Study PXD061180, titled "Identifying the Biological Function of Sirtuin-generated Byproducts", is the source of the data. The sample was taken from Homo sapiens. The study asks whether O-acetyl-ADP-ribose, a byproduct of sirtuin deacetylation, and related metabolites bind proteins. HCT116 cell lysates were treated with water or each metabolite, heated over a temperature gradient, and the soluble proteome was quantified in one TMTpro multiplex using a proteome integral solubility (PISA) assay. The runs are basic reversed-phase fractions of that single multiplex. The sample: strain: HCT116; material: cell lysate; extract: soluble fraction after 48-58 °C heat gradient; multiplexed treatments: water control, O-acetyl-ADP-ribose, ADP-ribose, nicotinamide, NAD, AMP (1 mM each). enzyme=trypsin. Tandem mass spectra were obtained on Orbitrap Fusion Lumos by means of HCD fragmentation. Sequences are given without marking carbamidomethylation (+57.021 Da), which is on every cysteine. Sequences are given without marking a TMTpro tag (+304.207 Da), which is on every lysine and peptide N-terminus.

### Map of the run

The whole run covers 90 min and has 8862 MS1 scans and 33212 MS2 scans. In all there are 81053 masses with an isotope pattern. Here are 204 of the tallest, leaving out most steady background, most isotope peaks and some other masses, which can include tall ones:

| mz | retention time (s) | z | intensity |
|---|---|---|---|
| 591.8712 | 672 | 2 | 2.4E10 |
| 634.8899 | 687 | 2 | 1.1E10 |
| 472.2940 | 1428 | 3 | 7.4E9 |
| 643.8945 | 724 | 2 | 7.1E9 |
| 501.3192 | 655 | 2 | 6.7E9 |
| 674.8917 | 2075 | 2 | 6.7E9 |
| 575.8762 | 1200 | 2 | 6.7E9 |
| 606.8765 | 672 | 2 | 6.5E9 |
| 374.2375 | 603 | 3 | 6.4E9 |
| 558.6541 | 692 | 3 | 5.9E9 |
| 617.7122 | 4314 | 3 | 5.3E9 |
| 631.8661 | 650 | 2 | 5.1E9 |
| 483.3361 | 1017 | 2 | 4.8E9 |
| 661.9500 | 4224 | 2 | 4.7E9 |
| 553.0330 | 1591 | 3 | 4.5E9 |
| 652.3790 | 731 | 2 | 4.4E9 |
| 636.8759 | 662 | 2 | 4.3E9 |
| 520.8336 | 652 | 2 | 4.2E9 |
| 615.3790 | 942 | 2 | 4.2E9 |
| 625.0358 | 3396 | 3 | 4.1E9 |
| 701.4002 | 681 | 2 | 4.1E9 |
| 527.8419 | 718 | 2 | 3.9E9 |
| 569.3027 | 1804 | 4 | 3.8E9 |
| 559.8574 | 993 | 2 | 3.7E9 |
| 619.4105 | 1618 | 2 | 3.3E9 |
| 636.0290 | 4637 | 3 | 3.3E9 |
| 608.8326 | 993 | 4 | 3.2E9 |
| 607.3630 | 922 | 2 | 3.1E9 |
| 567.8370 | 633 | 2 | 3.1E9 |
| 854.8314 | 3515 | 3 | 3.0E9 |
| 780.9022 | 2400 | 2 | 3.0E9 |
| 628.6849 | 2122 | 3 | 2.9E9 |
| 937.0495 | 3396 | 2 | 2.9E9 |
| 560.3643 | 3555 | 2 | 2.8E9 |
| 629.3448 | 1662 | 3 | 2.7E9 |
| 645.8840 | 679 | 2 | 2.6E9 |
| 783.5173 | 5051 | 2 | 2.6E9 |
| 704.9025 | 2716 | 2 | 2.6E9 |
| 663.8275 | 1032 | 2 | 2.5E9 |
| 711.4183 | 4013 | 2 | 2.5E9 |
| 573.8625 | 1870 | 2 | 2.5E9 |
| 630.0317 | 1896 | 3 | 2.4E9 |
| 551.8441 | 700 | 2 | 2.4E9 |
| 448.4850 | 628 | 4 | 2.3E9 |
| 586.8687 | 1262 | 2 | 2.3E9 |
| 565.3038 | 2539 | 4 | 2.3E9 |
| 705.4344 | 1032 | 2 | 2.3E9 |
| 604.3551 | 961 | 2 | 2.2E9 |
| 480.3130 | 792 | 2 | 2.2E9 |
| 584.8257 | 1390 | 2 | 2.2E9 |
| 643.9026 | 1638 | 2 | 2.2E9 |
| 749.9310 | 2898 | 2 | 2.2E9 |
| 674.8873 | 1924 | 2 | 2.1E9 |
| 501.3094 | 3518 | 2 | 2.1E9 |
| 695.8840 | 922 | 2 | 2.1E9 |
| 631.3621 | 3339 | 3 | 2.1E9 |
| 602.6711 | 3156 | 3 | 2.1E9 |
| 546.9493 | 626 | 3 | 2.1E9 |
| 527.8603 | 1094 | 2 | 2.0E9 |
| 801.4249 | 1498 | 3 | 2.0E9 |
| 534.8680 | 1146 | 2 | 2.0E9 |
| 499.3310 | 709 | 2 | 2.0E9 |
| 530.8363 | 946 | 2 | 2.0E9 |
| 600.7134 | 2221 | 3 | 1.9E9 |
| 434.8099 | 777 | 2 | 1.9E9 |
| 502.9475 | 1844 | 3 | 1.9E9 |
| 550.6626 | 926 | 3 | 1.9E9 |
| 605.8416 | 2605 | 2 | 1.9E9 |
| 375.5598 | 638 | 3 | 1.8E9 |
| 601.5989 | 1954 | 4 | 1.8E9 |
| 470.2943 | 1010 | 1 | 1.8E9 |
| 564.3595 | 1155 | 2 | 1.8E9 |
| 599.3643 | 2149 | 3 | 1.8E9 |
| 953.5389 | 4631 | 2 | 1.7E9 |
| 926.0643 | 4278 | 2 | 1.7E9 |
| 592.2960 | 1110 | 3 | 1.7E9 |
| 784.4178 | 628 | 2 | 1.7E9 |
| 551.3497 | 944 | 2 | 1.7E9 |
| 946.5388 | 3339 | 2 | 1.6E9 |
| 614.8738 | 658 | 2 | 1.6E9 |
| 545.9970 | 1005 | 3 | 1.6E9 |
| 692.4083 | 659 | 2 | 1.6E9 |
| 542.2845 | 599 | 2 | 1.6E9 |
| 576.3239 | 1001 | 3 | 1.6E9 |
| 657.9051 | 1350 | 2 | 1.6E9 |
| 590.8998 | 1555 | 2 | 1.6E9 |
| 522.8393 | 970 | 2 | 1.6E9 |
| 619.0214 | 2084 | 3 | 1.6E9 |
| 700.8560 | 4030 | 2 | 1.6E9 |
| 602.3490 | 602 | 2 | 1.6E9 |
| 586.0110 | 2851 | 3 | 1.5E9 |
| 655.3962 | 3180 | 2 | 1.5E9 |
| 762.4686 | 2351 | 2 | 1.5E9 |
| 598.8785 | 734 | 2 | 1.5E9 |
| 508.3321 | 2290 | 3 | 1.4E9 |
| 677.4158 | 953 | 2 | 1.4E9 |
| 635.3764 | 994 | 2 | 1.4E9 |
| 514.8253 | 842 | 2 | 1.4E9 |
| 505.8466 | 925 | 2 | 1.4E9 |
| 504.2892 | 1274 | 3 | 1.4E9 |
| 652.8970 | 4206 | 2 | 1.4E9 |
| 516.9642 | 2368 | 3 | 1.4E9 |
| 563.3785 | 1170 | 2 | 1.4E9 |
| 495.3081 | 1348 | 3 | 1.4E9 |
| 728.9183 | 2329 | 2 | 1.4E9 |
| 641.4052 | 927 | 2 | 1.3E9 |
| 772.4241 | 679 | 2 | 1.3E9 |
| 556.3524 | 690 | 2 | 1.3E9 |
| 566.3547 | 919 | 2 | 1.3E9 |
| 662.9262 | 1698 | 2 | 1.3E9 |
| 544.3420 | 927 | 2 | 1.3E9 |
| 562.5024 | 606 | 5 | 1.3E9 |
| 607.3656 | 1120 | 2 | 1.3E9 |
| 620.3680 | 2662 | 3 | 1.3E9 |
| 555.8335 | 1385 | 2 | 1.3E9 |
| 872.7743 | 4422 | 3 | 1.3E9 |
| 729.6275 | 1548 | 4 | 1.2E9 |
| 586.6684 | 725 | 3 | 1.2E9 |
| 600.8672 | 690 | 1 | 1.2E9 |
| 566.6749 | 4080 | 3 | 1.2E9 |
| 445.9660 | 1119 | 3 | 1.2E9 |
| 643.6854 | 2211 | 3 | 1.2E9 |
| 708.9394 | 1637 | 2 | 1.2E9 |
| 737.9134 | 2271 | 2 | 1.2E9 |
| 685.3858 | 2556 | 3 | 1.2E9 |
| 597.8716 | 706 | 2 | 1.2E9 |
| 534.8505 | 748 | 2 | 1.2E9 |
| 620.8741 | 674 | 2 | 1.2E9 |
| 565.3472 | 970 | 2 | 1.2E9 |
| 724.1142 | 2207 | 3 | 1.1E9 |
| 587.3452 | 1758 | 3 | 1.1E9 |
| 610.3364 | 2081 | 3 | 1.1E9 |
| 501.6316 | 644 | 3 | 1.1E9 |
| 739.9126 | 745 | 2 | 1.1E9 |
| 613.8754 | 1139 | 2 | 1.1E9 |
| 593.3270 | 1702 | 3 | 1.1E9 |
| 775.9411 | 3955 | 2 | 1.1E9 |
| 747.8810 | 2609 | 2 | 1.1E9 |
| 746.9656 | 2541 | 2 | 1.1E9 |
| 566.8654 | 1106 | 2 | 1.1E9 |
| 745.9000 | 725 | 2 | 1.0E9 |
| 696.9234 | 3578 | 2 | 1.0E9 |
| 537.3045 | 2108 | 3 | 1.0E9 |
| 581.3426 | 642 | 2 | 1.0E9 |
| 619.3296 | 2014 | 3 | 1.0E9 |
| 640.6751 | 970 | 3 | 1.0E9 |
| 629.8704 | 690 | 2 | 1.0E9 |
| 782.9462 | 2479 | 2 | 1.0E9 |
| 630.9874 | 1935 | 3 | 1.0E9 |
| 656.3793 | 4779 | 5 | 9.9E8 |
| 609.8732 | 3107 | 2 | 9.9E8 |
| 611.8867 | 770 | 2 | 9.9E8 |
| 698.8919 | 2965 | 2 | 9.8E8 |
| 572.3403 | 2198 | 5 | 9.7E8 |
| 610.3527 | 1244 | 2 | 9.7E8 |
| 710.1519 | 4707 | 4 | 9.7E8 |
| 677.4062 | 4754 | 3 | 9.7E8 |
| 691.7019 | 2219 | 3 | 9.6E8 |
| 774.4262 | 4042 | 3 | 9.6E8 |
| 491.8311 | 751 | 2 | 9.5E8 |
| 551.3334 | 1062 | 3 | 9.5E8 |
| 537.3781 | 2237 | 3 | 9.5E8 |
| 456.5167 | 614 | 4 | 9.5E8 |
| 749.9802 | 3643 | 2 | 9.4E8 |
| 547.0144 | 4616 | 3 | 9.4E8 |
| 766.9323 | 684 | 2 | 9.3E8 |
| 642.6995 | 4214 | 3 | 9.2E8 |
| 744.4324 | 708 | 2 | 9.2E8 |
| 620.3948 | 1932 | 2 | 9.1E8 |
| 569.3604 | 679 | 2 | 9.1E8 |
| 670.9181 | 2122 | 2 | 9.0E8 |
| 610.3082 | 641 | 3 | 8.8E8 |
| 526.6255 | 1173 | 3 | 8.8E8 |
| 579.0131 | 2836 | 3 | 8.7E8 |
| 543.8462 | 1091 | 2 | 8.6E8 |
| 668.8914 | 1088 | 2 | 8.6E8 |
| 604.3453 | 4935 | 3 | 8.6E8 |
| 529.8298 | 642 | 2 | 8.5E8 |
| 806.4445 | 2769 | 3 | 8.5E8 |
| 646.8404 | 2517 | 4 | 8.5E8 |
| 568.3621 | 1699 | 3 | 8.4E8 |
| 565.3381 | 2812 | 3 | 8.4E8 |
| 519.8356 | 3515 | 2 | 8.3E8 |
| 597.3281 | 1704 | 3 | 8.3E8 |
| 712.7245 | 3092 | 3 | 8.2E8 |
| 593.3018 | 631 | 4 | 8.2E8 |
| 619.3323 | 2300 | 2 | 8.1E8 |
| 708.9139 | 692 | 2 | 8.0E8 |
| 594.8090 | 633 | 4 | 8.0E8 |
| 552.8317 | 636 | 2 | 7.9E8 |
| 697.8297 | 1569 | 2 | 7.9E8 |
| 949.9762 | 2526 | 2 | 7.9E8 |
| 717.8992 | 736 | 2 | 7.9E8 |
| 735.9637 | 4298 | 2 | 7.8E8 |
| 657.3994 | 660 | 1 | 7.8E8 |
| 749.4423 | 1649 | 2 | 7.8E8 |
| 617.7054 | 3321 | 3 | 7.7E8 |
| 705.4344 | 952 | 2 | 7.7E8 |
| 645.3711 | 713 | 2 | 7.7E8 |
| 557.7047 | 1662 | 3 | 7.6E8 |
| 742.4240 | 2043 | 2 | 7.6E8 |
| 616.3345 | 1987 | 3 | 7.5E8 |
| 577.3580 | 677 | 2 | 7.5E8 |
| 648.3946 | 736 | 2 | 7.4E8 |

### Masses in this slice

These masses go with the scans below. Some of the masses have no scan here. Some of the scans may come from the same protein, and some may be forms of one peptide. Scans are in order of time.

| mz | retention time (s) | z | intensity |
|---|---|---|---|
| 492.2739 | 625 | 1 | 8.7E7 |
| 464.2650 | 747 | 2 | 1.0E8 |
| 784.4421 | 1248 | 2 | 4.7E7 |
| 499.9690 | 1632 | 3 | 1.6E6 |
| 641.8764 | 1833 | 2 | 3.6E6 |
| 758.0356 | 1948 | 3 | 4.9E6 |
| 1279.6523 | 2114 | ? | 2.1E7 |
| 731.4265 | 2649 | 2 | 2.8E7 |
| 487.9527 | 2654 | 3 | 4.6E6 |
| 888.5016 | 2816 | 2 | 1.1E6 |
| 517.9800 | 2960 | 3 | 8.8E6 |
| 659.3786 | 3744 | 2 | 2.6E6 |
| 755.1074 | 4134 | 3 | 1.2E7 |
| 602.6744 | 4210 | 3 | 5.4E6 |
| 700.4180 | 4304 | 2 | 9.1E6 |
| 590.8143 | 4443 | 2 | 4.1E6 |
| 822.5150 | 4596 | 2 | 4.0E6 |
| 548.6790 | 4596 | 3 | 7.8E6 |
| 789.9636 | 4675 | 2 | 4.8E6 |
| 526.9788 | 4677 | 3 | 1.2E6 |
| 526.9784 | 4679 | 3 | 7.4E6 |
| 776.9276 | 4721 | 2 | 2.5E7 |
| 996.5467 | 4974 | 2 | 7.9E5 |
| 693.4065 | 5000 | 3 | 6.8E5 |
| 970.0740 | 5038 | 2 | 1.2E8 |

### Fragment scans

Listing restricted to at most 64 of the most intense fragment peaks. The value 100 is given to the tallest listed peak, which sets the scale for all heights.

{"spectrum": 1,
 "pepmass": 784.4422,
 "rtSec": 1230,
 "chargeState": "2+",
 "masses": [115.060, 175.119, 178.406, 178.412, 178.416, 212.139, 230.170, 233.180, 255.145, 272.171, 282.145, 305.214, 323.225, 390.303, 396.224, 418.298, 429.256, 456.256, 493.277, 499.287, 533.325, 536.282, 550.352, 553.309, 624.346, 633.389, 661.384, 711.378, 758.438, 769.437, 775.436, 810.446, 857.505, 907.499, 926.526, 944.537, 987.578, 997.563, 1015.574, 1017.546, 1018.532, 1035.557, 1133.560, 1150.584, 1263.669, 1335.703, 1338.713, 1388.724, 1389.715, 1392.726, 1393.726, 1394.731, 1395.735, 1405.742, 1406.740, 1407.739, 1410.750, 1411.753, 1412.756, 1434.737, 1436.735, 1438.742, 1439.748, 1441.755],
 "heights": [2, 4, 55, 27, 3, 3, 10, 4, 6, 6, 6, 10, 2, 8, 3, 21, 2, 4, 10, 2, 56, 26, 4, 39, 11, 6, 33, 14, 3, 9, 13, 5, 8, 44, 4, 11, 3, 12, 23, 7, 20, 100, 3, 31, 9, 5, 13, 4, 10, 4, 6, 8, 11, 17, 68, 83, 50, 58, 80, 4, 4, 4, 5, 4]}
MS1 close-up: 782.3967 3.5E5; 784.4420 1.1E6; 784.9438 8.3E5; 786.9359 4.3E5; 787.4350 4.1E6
Putative peptide: LDQPVSAPPSPR
Confidence in the match: secure
Ion assignments:
| m/z | ion |
|---|---|
| 175.12 | y1 |
| 255.15 | y2-NH3 |
| 272.17 | y2 |
| 282.15 | internal-PPS |
| 305.21 | whole tag |
| 390.30 | a1 |
| 418.30 | b1 |
| 456.26 | y4 |
| 533.33 | b2 |
| 536.28 | y5-NH3 |
| 553.31 | y5 |
| 624.35 | y6 |
| 633.39 | a3 |
| 661.38 | b3 |
| 711.38 | y7 |
| 758.44 | b4 |
| 775.44 | prec-H2O²⁺ |
| 810.45 | y8 |
| 857.51 | b5 |
| 907.50 | y9 |
| 926.53 | b6-H2O |
| 944.54 | b6 |
| 987.58 | a7 |
| 997.56 | b7-H2O |
| 1015.57 | b7 |
| 1017.55 | y10-H2O |
| 1018.53 | y10-NH3 |
| 1035.56 | y10 |
| 1133.56 | y11-NH3 |
| 1150.58 | y11 |

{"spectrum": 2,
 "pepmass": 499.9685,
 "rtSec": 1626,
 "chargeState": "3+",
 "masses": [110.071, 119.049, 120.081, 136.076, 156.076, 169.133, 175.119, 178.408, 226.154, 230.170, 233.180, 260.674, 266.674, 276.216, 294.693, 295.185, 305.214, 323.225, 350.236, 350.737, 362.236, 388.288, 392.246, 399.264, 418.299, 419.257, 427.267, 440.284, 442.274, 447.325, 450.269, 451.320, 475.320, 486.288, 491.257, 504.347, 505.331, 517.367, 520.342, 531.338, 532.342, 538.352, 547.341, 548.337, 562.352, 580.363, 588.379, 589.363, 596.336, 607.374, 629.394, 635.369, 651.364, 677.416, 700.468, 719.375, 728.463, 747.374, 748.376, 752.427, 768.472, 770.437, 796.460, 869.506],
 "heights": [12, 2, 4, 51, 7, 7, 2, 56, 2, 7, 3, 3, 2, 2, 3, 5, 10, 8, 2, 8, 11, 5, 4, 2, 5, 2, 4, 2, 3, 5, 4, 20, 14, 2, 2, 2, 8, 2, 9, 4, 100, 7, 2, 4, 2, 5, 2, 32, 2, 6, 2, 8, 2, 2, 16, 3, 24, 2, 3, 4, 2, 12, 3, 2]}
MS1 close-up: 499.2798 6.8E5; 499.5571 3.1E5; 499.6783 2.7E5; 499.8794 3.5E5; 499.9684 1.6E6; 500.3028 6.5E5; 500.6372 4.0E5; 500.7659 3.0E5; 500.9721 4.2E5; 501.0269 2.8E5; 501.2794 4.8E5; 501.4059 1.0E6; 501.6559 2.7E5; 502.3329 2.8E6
Putative peptide: GIGPVYS(-18.01)SK
Confidence in the match: uncertain
Next best: GIGPVYSS(-18.01)K - outside chance
These differ only in where the modification sits.
Ion assignments (best match):
| m/z | ion |
|---|---|
| 136.08 | Imm-Y |
| 260.67 | y2-H2O²⁺ |
| 295.19 | y3-H2O²⁺ |
| 305.21 | whole tag |
| 362.24 | b1 |
| 447.33 | a2 |
| 451.32 | y1 |
| 475.32 | b2 |
| 504.35 | a3 |
| 520.34 | y2-H2O |
| 532.34 | b3 |
| 538.35 | y2 |
| 589.36 | y3-H2O |
| 607.37 | y3 |
| 629.39 | b4 |
| 700.47 | a5 |
| 728.46 | b5 |
| 752.43 | y4-H2O |
| 770.44 | y4 |
| 869.51 | y5 |

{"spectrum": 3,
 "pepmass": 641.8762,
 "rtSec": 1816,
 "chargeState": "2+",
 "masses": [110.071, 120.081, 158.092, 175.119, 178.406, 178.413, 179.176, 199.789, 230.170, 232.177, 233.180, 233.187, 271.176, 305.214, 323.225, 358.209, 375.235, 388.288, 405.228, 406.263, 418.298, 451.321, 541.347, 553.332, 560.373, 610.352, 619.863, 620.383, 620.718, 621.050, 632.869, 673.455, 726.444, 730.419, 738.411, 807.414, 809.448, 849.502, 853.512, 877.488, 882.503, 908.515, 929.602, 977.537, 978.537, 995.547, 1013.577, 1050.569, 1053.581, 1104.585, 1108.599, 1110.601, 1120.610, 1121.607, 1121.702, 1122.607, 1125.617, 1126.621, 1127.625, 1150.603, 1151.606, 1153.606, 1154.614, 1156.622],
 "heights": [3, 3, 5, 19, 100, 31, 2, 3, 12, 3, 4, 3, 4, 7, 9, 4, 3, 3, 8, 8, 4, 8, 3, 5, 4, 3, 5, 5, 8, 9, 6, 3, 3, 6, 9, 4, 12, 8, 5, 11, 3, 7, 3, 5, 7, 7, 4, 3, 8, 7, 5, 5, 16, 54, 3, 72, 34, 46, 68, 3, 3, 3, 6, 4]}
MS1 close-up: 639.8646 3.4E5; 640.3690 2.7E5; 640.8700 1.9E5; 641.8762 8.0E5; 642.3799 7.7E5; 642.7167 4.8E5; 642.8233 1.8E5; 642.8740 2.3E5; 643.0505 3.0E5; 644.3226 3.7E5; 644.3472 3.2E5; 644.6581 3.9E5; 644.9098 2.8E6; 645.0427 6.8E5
Putative peptide: TFGQAVSLR
Confidence in the match: secure
Ion assignments:
| m/z | ion |
|---|---|
| 120.08 | Imm-F |
| 158.09 | y1-NH3 |
| 175.12 | y1 |
| 271.18 | y2-NH3 |
| 305.21 | whole tag |
| 358.21 | y3-NH3 |
| 375.24 | y3 |
| 406.26 | b1 |
| 553.33 | b2 |
| 610.35 | b3 |
| 632.87 | prec-H2O²⁺ |
| 730.42 | y7 |
| 738.41 | b4 |
| 809.45 | b5 |
| 877.49 | y8 |
| 908.52 | b6 |
| 977.54 | b7-H2O |
| 995.55 | b7 |

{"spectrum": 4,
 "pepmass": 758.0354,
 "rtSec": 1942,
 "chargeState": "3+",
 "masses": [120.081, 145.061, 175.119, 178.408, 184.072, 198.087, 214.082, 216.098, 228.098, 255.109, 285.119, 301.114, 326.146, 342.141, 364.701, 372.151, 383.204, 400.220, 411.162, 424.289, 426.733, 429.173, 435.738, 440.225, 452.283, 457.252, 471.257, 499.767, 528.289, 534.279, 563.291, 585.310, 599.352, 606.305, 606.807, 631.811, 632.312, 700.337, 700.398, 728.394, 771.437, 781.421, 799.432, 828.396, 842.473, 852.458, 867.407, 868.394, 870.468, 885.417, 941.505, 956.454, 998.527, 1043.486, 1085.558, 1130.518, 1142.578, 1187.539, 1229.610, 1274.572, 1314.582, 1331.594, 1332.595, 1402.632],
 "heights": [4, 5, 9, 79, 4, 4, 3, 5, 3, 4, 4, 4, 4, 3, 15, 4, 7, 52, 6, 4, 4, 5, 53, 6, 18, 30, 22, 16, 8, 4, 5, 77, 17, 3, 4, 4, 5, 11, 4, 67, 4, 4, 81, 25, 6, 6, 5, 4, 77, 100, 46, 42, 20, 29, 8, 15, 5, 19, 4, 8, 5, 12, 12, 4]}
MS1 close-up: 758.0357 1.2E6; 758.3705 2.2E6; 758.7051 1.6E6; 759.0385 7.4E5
Putative peptide: FFEAAAGSGSSAGAGDGAGPQR
Confidence in the match: secure
Ion assignments:
| m/z | ion |
|---|---|
| 120.08 | Imm-F |
| 145.06 | internal-GS |
| 175.12 | y1 |
| 198.09 | internal-AGS-H2O |
| 216.10 | internal-AGS |
| 301.11 | internal-GAGD |
| 383.20 | y3-NH3 |
| 424.29 | a1 |
| 440.23 | y4-NH3 |
| 452.28 | b1 |
| 457.25 | y4 |
| 528.29 | y5 |
| 585.31 | y6 |
| 599.35 | b2 |
| 700.34 | y7 |
| 700.40 | a3 |
| 728.39 | b3 |
| 771.44 | a4 |
| 781.42 | b4-H2O |
| 799.43 | b4 |
| 828.40 | y9 |
| 842.47 | a5 |
| 852.46 | b5-H2O |
| 867.41 | y10-H2O |
| 868.39 | y10-NH3 |
| 870.47 | b5 |
| 885.42 | y10 |
| 941.51 | b6 |
| 956.45 | y11 |
| 998.53 | b7 |
| 1043.49 | y12 |
| 1085.56 | b8 |
| 1130.52 | y13 |
| 1142.58 | b9 |
| 1187.54 | y14 |
| 1229.61 | b10 |
| 1274.57 | y15 |
| 1331.59 | y16 |
| 1332.60 | y16 iso1 |
| 1402.63 | y17 |

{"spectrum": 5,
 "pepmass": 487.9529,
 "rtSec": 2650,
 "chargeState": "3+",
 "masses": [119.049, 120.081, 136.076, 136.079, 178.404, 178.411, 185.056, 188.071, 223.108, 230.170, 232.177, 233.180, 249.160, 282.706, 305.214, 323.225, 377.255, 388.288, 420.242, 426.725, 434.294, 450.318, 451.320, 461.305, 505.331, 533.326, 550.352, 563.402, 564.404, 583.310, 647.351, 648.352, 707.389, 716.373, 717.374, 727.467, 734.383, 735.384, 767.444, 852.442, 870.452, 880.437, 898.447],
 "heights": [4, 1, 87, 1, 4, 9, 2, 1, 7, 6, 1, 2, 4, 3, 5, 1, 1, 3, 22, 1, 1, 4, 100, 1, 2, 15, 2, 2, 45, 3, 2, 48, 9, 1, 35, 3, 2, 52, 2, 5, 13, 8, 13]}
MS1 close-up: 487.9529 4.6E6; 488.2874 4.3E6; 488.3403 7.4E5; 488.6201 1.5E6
Putative peptide: DLDSYLK
Confidence in the match: secure
Ion assignments:
| m/z | ion |
|---|---|
| 136.08 | Imm-Y |
| 282.71 | y2²⁺ |
| 305.21 | whole tag |
| 420.24 | b1 |
| 434.29 | y1-NH3 |
| 451.32 | y1 |
| 505.33 | a2 |
| 533.33 | b2 |
| 564.40 | y2 |
| 648.35 | b3 |
| 707.39 | a4 |
| 717.37 | b4-H2O |
| 727.47 | y3 |
| 735.38 | b4 |
| 870.45 | a5 |
| 880.44 | b5-H2O |
| 898.45 | b5 |

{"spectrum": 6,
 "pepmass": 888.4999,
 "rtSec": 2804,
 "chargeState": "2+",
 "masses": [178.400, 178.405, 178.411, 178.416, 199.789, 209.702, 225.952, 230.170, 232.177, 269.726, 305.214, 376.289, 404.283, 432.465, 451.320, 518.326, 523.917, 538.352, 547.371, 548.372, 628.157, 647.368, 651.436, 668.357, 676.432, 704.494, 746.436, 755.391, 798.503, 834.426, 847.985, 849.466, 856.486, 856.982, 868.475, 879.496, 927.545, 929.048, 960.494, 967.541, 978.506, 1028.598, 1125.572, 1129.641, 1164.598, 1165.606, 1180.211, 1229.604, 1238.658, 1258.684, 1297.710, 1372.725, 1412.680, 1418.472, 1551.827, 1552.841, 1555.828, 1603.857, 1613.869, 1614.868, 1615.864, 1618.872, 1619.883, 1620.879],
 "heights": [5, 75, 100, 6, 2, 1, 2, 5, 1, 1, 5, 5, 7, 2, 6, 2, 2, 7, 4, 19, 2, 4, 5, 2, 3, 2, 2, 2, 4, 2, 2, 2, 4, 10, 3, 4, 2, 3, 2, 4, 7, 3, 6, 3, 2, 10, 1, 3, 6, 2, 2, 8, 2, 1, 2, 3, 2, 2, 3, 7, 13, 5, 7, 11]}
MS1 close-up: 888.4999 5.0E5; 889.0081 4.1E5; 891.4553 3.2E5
Putative peptide: VNETTEFLSK
Confidence in the match: probable
Ion assignments:
| m/z | ion |
|---|---|
| 305.21 | whole tag |
| 376.29 | a1 |
| 404.28 | b1 |
| 451.32 | y1 |
| 518.33 | b2 |
| 538.35 | y2 |
| 647.37 | b3 |
| 651.44 | y3 |
| 798.50 | y4 |
| 849.47 | b5 |
| 879.50 | prec-H2O²⁺ |
| 927.55 | y5 |
| 960.49 | b6-H2O |
| 978.51 | b6 |
| 1028.60 | y6 |
| 1125.57 | b7 |
| 1129.64 | y7 |
| 1238.66 | b8 |
| 1258.68 | y8 |
| 1372.73 | y9 |

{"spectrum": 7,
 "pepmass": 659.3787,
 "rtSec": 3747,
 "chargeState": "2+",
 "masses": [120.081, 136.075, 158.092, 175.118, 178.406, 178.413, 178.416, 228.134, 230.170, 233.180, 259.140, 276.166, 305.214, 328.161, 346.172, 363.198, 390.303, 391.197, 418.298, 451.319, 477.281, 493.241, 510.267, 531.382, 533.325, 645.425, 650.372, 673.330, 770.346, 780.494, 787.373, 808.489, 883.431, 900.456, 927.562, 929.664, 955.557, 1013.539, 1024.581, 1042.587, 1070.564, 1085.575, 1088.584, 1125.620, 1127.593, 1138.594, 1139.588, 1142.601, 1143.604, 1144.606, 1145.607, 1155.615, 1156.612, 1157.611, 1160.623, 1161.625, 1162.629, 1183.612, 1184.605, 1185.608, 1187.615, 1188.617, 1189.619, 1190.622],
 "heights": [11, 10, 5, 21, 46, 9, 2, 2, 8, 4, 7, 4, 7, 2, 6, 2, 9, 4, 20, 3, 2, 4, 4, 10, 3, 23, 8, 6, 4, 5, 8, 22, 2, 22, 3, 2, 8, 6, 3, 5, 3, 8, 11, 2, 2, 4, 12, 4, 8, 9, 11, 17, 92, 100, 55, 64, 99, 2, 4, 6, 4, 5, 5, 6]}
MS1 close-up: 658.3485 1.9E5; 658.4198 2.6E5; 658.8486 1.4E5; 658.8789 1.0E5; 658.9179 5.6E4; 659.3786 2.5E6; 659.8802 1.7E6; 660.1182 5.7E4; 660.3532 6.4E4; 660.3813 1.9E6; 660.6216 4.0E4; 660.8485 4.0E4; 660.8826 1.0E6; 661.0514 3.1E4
Putative peptide: ILNYFSTR
Confidence in the match: secure
Ion assignments:
| m/z | ion |
|---|---|
| 120.08 | Imm-F |
| 136.08 | Imm-Y |
| 158.09 | y1-NH3 |
| 175.12 | y1 |
| 259.14 | y2-NH3 |
| 276.17 | y2 |
| 305.21 | whole tag |
| 328.16 | y5-H2O²⁺ |
| 346.17 | y3-NH3 |
| 363.20 | y3 |
| 390.30 | a1 |
| 391.20 | internal-LNY |
| 418.30 | b1 |
| 493.24 | y4-NH3 |
| 510.27 | y4 |
| 531.38 | b2 |
| 645.43 | b3 |
| 650.37 | prec-H2O²⁺ |
| 673.33 | y5 |
| 770.35 | y6-NH3 |
| 780.49 | a4 |
| 787.37 | y6 |
| 808.49 | b4 |
| 883.43 | y7-NH3 |
| 900.46 | y7 |
| 927.56 | a5 |
| 955.56 | b5 |
| 1024.58 | b6-H2O |
| 1042.59 | b6 |
| 1125.62 | b7-H2O |

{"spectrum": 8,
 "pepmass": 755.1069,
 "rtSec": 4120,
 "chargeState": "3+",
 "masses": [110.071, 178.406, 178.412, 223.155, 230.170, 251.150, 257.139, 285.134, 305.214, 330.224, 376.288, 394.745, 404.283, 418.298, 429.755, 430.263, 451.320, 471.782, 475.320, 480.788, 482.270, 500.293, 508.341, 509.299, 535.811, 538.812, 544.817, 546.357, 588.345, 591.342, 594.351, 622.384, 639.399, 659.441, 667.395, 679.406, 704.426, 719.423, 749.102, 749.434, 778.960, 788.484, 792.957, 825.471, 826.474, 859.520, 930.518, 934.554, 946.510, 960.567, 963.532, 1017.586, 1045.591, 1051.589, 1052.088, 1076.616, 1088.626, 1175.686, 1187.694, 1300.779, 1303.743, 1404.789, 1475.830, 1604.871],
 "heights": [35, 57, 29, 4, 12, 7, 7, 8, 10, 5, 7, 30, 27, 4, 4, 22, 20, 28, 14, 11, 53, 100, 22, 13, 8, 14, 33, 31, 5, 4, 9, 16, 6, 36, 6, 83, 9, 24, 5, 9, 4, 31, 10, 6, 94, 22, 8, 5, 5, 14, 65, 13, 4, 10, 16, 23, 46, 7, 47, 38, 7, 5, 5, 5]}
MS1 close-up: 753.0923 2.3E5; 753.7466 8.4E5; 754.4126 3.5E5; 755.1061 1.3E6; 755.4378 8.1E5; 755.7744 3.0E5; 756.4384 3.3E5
Putative peptide: VAAIEATGAVIHFGNGK
Confidence in the match: secure
Ion assignments:
| m/z | ion |
|---|---|
| 110.07 | Imm-H |
| 223.16 | internal-IH-CO |
| 251.15 | internal-IH |
| 257.14 | internal-HF-CO |
| 285.13 | internal-HF |
| 305.21 | whole tag |
| 376.29 | a1 |
| 404.28 | b1 |
| 451.32 | y1 |
| 475.32 | b2 |
| 482.27 | y6²⁺ |
| 508.34 | y2 |
| 538.81 | y7²⁺ |
| 546.36 | b3 |
| 588.35 | y8²⁺ |
| 622.38 | y3 |
| 659.44 | b4 |
| 679.41 | y4 |
| 719.42 | b12²⁺ |
| 749.10 | prec-H2O³⁺ |
| 749.43 | prec-NH3³⁺ |
| 788.48 | b5 |
| 792.96 | b13²⁺ |
| 826.47 | y5 |
| 859.52 | b6 |
| 930.52 | y16²⁺ |
| 946.51 | y6-NH3 |
| 960.57 | b7 |
| 963.53 | y6 |
| 1017.59 | b8 |
| 1076.62 | y7 |
| 1088.63 | b9 |
| 1175.69 | y8 |
| 1187.69 | b10 |
| 1300.78 | b11 |
| 1303.74 | y10 |
| 1404.79 | y11 |
| 1475.83 | y12 |
| 1604.87 | y13 |

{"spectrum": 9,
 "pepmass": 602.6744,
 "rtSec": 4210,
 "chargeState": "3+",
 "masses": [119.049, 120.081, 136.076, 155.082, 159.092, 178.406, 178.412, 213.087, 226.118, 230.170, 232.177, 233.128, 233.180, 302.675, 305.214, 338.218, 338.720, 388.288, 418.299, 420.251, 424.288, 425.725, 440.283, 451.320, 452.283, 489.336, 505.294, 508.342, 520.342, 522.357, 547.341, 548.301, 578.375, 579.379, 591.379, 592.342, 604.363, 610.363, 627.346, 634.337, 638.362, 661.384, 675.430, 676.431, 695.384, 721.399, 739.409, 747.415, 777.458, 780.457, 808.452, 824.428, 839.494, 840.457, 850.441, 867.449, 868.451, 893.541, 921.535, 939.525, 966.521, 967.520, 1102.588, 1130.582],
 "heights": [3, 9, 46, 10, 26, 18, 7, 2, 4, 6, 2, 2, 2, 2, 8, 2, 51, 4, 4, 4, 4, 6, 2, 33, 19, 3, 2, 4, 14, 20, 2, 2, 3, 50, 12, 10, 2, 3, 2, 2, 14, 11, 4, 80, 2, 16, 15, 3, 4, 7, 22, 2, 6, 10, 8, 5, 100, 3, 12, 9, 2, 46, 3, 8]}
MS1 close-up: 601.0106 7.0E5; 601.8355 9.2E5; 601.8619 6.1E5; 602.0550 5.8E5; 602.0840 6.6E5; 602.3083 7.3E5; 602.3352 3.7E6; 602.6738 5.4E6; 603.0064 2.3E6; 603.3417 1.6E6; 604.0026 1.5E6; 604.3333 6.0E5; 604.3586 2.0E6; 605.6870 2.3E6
Putative peptide: FWTEVYPGAK
Confidence in the match: secure
Ion assignments:
| m/z | ion |
|---|---|
| 120.08 | Imm-F |
| 136.08 | Imm-Y |
| 155.08 | internal-PG |
| 159.09 | Imm-W |
| 226.12 | internal-PGA |
| 305.21 | whole tag |
| 338.72 | y4²⁺ |
| 420.25 | y5²⁺ |
| 424.29 | a1 |
| 451.32 | y1 |
| 452.28 | b1 |
| 522.36 | y2 |
| 579.38 | y3 |
| 610.36 | a2 |
| 638.36 | b2 |
| 676.43 | y4 |
| 721.40 | b3-H2O |
| 739.41 | b3 |
| 839.49 | y5 |
| 840.46 | a4 |
| 850.44 | b4-H2O |
| 868.45 | b4 |
| 921.54 | y6-NH3 |
| 939.53 | a5 |
| 967.52 | b5 |
| 1102.59 | a6 |
| 1130.58 | b6 |

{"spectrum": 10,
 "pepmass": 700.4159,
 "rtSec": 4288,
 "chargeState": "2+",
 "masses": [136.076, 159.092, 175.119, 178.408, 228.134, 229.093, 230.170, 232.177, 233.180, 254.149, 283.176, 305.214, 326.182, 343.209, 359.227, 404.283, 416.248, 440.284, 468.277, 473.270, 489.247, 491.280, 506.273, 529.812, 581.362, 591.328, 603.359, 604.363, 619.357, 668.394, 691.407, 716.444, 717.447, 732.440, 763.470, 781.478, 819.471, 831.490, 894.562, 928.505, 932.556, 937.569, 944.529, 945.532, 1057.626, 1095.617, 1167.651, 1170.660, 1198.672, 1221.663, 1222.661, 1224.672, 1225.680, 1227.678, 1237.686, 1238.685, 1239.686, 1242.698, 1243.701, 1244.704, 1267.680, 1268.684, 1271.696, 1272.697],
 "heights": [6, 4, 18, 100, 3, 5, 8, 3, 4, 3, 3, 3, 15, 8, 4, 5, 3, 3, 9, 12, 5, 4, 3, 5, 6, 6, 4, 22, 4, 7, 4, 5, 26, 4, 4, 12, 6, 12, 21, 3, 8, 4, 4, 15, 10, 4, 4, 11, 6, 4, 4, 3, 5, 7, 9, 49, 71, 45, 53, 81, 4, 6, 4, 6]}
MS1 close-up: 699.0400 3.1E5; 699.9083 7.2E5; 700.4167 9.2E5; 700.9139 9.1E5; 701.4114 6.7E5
Putative peptide: YLSLLYPAR
Confidence in the match: secure
Ion assignments:
| m/z | ion |
|---|---|
| 136.08 | Imm-Y |
| 175.12 | y1 |
| 305.21 | whole tag |
| 326.18 | y3-NH3 |
| 343.21 | y3 |
| 440.28 | a1 |
| 468.28 | b1 |
| 489.25 | y4-NH3 |
| 506.27 | y4 |
| 581.36 | b2 |
| 619.36 | y5 |
| 668.39 | b3 |
| 691.41 | prec-H2O²⁺ |
| 732.44 | y6 |
| 763.47 | b4-H2O |
| 781.48 | b4 |
| 819.47 | y7 |
| 894.56 | b5 |
| 932.56 | y8 |
| 1057.63 | b6 |

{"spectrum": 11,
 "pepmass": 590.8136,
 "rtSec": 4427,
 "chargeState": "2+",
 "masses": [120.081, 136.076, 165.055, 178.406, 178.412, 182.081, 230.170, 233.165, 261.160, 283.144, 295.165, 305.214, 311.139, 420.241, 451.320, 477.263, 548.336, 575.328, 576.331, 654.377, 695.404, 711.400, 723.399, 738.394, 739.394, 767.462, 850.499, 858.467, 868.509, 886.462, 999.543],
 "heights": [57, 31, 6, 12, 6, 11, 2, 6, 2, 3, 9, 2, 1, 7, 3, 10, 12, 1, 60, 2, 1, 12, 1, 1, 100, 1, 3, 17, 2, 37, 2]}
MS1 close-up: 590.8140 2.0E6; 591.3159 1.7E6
Putative peptide: DGVYFLY
Confidence in the match: secure
Ion assignments:
| m/z | ion |
|---|---|
| 120.08 | Imm-F |
| 136.08 | Imm-Y |
| 182.08 | y1 |
| 233.17 | internal-FL-CO |
| 261.16 | internal-FL |
| 283.14 | internal-YF-CO |
| 295.17 | y2 |
| 305.21 | whole tag |
| 311.14 | internal-YF |
| 420.24 | b1 |
| 477.26 | b2 |
| 548.34 | a3 |
| 576.33 | b3 |
| 711.40 | a4 |
| 739.39 | b4 |
| 858.47 | a5 |
| 886.46 | b5 |
| 999.54 | b6 |

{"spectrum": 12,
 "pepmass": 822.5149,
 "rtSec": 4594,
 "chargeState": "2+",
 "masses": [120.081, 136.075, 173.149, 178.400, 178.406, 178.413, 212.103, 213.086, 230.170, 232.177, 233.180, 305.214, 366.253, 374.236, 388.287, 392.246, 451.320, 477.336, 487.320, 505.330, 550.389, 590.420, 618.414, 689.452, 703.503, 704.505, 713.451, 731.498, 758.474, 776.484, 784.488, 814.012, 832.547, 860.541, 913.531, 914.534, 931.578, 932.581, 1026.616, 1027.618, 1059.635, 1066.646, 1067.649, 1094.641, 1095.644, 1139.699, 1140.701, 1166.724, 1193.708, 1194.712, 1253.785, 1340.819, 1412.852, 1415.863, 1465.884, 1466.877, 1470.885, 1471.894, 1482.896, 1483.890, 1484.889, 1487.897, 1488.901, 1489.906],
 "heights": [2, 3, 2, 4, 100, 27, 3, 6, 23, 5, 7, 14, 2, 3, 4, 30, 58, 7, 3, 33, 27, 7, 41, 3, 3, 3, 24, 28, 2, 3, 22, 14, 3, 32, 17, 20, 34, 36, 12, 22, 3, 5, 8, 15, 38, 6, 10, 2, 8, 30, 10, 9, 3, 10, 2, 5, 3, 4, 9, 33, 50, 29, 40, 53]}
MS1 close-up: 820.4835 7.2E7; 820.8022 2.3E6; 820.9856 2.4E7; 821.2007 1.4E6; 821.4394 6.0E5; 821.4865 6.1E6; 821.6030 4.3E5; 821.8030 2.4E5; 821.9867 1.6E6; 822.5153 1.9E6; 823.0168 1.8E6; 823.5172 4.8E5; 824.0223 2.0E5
Putative peptide: SLLLEAYVK
Confidence in the match: secure
Ion assignments:
| m/z | ion |
|---|---|
| 136.08 | Imm-Y |
| 305.21 | whole tag |
| 392.25 | b1 |
| 451.32 | y1 |
| 477.34 | a2 |
| 487.32 | b2-H2O |
| 505.33 | b2 |
| 550.39 | y2 |
| 590.42 | a3 |
| 618.41 | b3 |
| 703.50 | a4 |
| 713.45 | y3 |
| 731.50 | b4 |
| 784.49 | y4 |
| 832.55 | a5 |
| 860.54 | b5 |
| 913.53 | y5 |
| 914.53 | y5 iso1 |
| 931.58 | b6 |
| 932.58 | b6 iso1 |
| 1026.62 | y6 |
| 1066.65 | a7 |
| 1094.64 | b7 |
| 1139.70 | y7 |
| 1193.71 | b8 |

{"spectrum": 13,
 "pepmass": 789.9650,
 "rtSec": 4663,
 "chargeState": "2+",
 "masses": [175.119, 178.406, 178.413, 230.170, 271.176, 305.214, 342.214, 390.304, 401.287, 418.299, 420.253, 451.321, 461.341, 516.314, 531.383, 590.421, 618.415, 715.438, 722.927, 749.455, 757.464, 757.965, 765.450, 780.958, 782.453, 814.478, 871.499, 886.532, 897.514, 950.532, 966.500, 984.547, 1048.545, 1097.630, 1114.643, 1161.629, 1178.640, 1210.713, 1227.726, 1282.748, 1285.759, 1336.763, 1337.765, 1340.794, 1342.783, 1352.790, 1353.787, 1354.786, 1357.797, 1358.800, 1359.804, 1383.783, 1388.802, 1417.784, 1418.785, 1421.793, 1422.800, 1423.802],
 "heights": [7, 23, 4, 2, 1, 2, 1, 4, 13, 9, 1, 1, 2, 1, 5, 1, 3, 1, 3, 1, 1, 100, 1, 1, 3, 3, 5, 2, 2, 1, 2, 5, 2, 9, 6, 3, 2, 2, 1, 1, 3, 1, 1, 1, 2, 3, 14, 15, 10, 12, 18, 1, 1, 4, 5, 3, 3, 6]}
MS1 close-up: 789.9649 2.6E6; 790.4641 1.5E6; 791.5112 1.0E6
Putative peptide: LLSM(+15.99)GQLDLLR
Confidence in the match: secure
Ion assignments:
| m/z | ion |
|---|---|
| 175.12 | y1 |
| 271.18 | y2-NH3 |
| 305.21 | whole tag |
| 390.30 | a1 |
| 401.29 | y3 |
| 418.30 | b1 |
| 516.31 | y4 |
| 531.38 | b2 |
| 590.42 | a3 |
| 618.42 | b3 |
| 757.46 | y6 |
| 757.97 | prec-CH4SO²⁺ |
| 765.45 | b4 |
| 780.96 | prec-H2O²⁺ |
| 814.48 | y7 |
| 886.53 | b6-CH4SO |
| 897.51 | y8-CH4SO |
| 950.53 | b6 |
| 984.55 | y9-CH4SO |
| 1048.55 | y9 |
| 1097.63 | y10-CH4SO |
| 1114.64 | b8-CH4SO |
| 1161.63 | y10 |
| 1178.64 | b8 |
| 1227.73 | b9-CH4SO |

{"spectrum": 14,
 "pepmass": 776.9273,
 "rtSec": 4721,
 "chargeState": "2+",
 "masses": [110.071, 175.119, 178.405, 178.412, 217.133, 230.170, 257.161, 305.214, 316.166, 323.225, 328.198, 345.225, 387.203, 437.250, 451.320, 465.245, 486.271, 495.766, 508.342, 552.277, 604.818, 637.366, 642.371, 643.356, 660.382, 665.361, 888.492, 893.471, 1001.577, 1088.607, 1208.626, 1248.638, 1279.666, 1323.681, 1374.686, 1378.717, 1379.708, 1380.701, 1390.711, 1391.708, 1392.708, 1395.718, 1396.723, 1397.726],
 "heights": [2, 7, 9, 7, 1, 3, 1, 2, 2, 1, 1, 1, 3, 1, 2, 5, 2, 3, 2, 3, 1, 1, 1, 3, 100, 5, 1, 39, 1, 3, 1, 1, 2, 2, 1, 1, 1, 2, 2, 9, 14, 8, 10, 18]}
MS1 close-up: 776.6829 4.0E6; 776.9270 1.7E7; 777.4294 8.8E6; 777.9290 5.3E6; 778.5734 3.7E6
Putative peptide: CSLLDPFAAVR
Confidence in the match: secure
Ion assignments:
| m/z | ion |
|---|---|
| 175.12 | y1 |
| 257.16 | y2-NH3 |
| 305.21 | whole tag |
| 316.17 | internal-PFA |
| 328.20 | y3-NH3 |
| 345.23 | y3 |
| 387.20 | internal-PFAA |
| 437.25 | a1 |
| 465.25 | b1 |
| 486.27 | internal-PFAAV |
| 552.28 | b2 |
| 637.37 | a3 |
| 643.36 | y6-NH3 |
| 660.38 | y6 |
| 665.36 | b3 |
| 888.49 | y8 |
| 893.47 | b5 |
| 1001.58 | y9 |
| 1088.61 | y10 |
| 1208.63 | b8 |
| 1279.67 | b9 |

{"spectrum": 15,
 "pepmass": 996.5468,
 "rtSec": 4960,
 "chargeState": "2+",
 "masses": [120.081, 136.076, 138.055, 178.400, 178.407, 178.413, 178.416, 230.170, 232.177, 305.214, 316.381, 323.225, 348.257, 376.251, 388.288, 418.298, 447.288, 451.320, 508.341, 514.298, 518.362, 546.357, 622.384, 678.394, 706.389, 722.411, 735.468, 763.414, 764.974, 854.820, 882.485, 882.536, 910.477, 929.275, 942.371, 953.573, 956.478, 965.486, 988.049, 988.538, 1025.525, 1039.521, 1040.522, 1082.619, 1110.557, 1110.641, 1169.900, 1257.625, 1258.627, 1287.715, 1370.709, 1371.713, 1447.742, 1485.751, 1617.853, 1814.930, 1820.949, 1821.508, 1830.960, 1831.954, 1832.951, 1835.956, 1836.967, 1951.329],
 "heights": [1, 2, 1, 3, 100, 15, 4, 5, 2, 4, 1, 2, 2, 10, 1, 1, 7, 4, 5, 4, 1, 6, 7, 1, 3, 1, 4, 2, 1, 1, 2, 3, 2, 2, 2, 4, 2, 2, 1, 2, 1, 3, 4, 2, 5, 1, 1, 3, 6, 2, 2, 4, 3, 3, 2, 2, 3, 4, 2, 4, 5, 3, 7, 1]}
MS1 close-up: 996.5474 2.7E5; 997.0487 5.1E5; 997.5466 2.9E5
Putative peptide: AAVCGFEAFINGK
Confidence in the match: secure
Ion assignments:
| m/z | ion |
|---|---|
| 120.08 | Imm-F |
| 305.21 | whole tag |
| 348.26 | a1 |
| 376.25 | b1 |
| 447.29 | b2 |
| 451.32 | y1 |
| 508.34 | y2 |
| 518.36 | a3 |
| 546.36 | b3 |
| 622.38 | y3 |
| 678.39 | a4 |
| 706.39 | b4 |
| 735.47 | y4 |
| 763.41 | b5 |
| 882.49 | a6 |
| 882.54 | y5 |
| 910.48 | b6 |
| 953.57 | y6 |
| 1039.52 | b7 |
| 1040.52 | b7 iso1 |
| 1082.62 | y7 |
| 1110.56 | b8 |
| 1257.63 | b9 |
| 1370.71 | b10 |

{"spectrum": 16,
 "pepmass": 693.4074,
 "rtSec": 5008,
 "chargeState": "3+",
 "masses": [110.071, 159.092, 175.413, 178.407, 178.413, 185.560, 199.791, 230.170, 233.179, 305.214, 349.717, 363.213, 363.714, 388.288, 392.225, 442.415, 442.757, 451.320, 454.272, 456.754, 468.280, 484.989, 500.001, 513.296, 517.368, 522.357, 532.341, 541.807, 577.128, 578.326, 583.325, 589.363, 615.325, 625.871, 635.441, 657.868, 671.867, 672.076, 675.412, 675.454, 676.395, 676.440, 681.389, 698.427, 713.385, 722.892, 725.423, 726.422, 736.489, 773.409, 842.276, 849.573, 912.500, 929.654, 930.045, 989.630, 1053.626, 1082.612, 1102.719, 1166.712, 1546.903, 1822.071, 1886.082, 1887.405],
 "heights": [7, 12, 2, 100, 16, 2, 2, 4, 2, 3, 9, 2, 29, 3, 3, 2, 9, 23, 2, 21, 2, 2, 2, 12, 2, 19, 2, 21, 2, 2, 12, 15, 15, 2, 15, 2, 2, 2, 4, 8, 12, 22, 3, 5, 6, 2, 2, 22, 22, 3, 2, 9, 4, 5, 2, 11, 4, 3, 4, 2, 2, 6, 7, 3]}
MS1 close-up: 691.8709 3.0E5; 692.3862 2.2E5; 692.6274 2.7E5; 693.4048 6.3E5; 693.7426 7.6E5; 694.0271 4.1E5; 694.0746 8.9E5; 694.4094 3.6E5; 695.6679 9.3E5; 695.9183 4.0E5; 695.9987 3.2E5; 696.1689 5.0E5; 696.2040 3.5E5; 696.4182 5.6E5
Putative peptide: NLGHWLGM(+15.99)ITLAK
Confidence in the match: secure
Ion assignments:
| m/z | ion |
|---|---|
| 110.07 | Imm-H |
| 159.09 | Imm-W |
| 305.21 | whole tag |
| 363.71 | b4²⁺ |
| 451.32 | y1 |
| 456.75 | b5²⁺ |
| 513.30 | b6²⁺ |
| 522.36 | y2 |
| 532.34 | b2 |
| 541.81 | b7²⁺ |
| 589.36 | b3 |
| 615.33 | b8²⁺ |
| 635.44 | y3 |
| 671.87 | b9²⁺ |
| 672.08 | prec-CH4SO³⁺ |
| 698.43 | a4 |
| 713.39 | b10-H2O²⁺ |
| 726.42 | b4 |
| 736.49 | y4 |
| 849.57 | y5 |
| 912.50 | b5 |
| 989.63 | y7-CH4SO |
| 1053.63 | y7 |
| 1082.61 | b7 |
| 1102.72 | y8-CH4SO |
| 1166.71 | y8 |

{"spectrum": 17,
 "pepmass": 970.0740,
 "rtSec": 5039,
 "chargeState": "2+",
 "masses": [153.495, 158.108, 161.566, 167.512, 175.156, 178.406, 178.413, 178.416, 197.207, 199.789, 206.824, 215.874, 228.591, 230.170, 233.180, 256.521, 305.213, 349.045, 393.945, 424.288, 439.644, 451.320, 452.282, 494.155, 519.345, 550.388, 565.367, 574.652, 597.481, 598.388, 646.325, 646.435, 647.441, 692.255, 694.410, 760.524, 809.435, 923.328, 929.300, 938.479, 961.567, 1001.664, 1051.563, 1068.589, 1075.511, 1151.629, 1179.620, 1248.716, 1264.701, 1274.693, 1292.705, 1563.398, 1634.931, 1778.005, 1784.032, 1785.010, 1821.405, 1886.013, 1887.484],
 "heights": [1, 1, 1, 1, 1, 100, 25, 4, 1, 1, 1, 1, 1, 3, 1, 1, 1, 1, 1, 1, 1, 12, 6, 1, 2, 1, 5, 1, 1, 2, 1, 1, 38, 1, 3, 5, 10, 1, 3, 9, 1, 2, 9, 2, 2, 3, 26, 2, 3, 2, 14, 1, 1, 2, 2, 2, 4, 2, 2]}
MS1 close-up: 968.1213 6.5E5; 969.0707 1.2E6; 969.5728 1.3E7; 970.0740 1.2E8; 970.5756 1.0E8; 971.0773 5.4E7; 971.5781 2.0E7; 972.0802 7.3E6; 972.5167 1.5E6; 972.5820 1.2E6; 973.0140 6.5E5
Putative peptide: FIEDELQIPVK
Confidence in the match: secure
Ion assignments:
| m/z | ion |
|---|---|
| 305.21 | whole tag |
| 424.29 | a1 |
| 451.32 | y1 |
| 452.28 | b1 |
| 550.39 | y2 |
| 565.37 | b2 |
| 647.44 | y3 |
| 694.41 | b3 |
| 760.52 | y4 |
| 809.44 | b4 |
| 938.48 | b5 |
| 961.57 | prec-NH3²⁺ |
| 1001.66 | y6 |
| 1051.56 | b6 |
| 1151.63 | a7 |
| 1179.62 | b7 |
| 1274.69 | b8-H2O |
| 1292.71 | b8 |

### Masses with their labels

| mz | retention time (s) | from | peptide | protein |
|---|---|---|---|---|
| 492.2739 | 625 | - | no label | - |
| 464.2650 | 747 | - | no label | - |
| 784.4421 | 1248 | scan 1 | LDQPVSAPPSPR | CCDC6 |
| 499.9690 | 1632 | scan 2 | GIGPVYS(-18.01)SK (site uncertain) | ADSS2 |
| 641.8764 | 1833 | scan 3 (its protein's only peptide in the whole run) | TFGQAVSLR | ZNF576 (rests on one peptide) |
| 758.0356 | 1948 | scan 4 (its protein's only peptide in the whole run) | FFEAAAGSGSSAGAGDGAGPQR | MISP3 (rests on one peptide) |
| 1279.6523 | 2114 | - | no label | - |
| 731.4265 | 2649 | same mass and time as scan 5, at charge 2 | DLDSYLK | CNOT1 |
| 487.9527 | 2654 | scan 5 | DLDSYLK | CNOT1 |
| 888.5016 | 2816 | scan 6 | VNETTEFLSK | PARP4 |
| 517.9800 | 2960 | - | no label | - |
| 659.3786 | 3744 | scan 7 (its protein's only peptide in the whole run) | ILNYFSTR | DDHD2 (rests on one peptide) |
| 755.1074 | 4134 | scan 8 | VAAIEATGAVIHFGNGK | DNAAF5 |
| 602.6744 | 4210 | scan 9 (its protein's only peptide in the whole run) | FWTEVYPGAK | BMS1 (rests on one peptide) |
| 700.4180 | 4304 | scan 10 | YLSLLYPAR | PARP4 |
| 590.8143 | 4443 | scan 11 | DGVYFLY | ADSS2 |
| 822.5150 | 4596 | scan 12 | SLLLEAYVK | CNOT1 |
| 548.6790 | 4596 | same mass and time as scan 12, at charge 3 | SLLLEAYVK | CNOT1 |
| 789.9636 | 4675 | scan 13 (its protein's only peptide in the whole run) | LLSM(+15.99)GQLDLLR | POLR3F (rests on one peptide) |
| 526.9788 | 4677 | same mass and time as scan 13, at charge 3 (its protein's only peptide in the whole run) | LLSM(+15.99)GQLDLLR | POLR3F (rests on one peptide) |
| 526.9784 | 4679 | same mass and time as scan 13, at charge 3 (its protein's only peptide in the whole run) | LLSM(+15.99)GQLDLLR | POLR3F (rests on one peptide) |
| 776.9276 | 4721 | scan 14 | CSLLDPFAAVR | DNAAF5 |
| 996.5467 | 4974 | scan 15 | AAVCGFEAFINGK | PARP4 |
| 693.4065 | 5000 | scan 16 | NLGHWLGM(+15.99)ITLAK | CNOT1 |
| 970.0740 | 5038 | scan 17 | FIEDELQIPVK | ADSS2 |

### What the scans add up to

- Scans 2, 11 and 17: 3 peptides of Adenylosuccinate synthetase isozyme 2 (ADSS2, P30520). These scans cover residues 165-173, 233-239 and 431-441 of its 456 residues.
- Scans 5, 12 and 16: 3 peptides of CCR4-NOT transcription complex subunit 1 (CNOT1, A5YKK6). These scans cover residues 1194-1206, 1219-1227 and 2179-2185 of its 2376 residues.
- Scans 6, 10 and 15: 3 peptides of Protein mono-ADP-ribosyltransferase PARP4 (PARP4, Q9UKK3). These scans cover residues 420-429, 665-677 and 959-967 of its 1724 residues.
- Scans 8 and 14: 2 peptides of Dynein axonemal assembly factor 5 (DNAAF5, Q86Y56). These scans cover residues 173-183 and 225-241 of its 855 residues.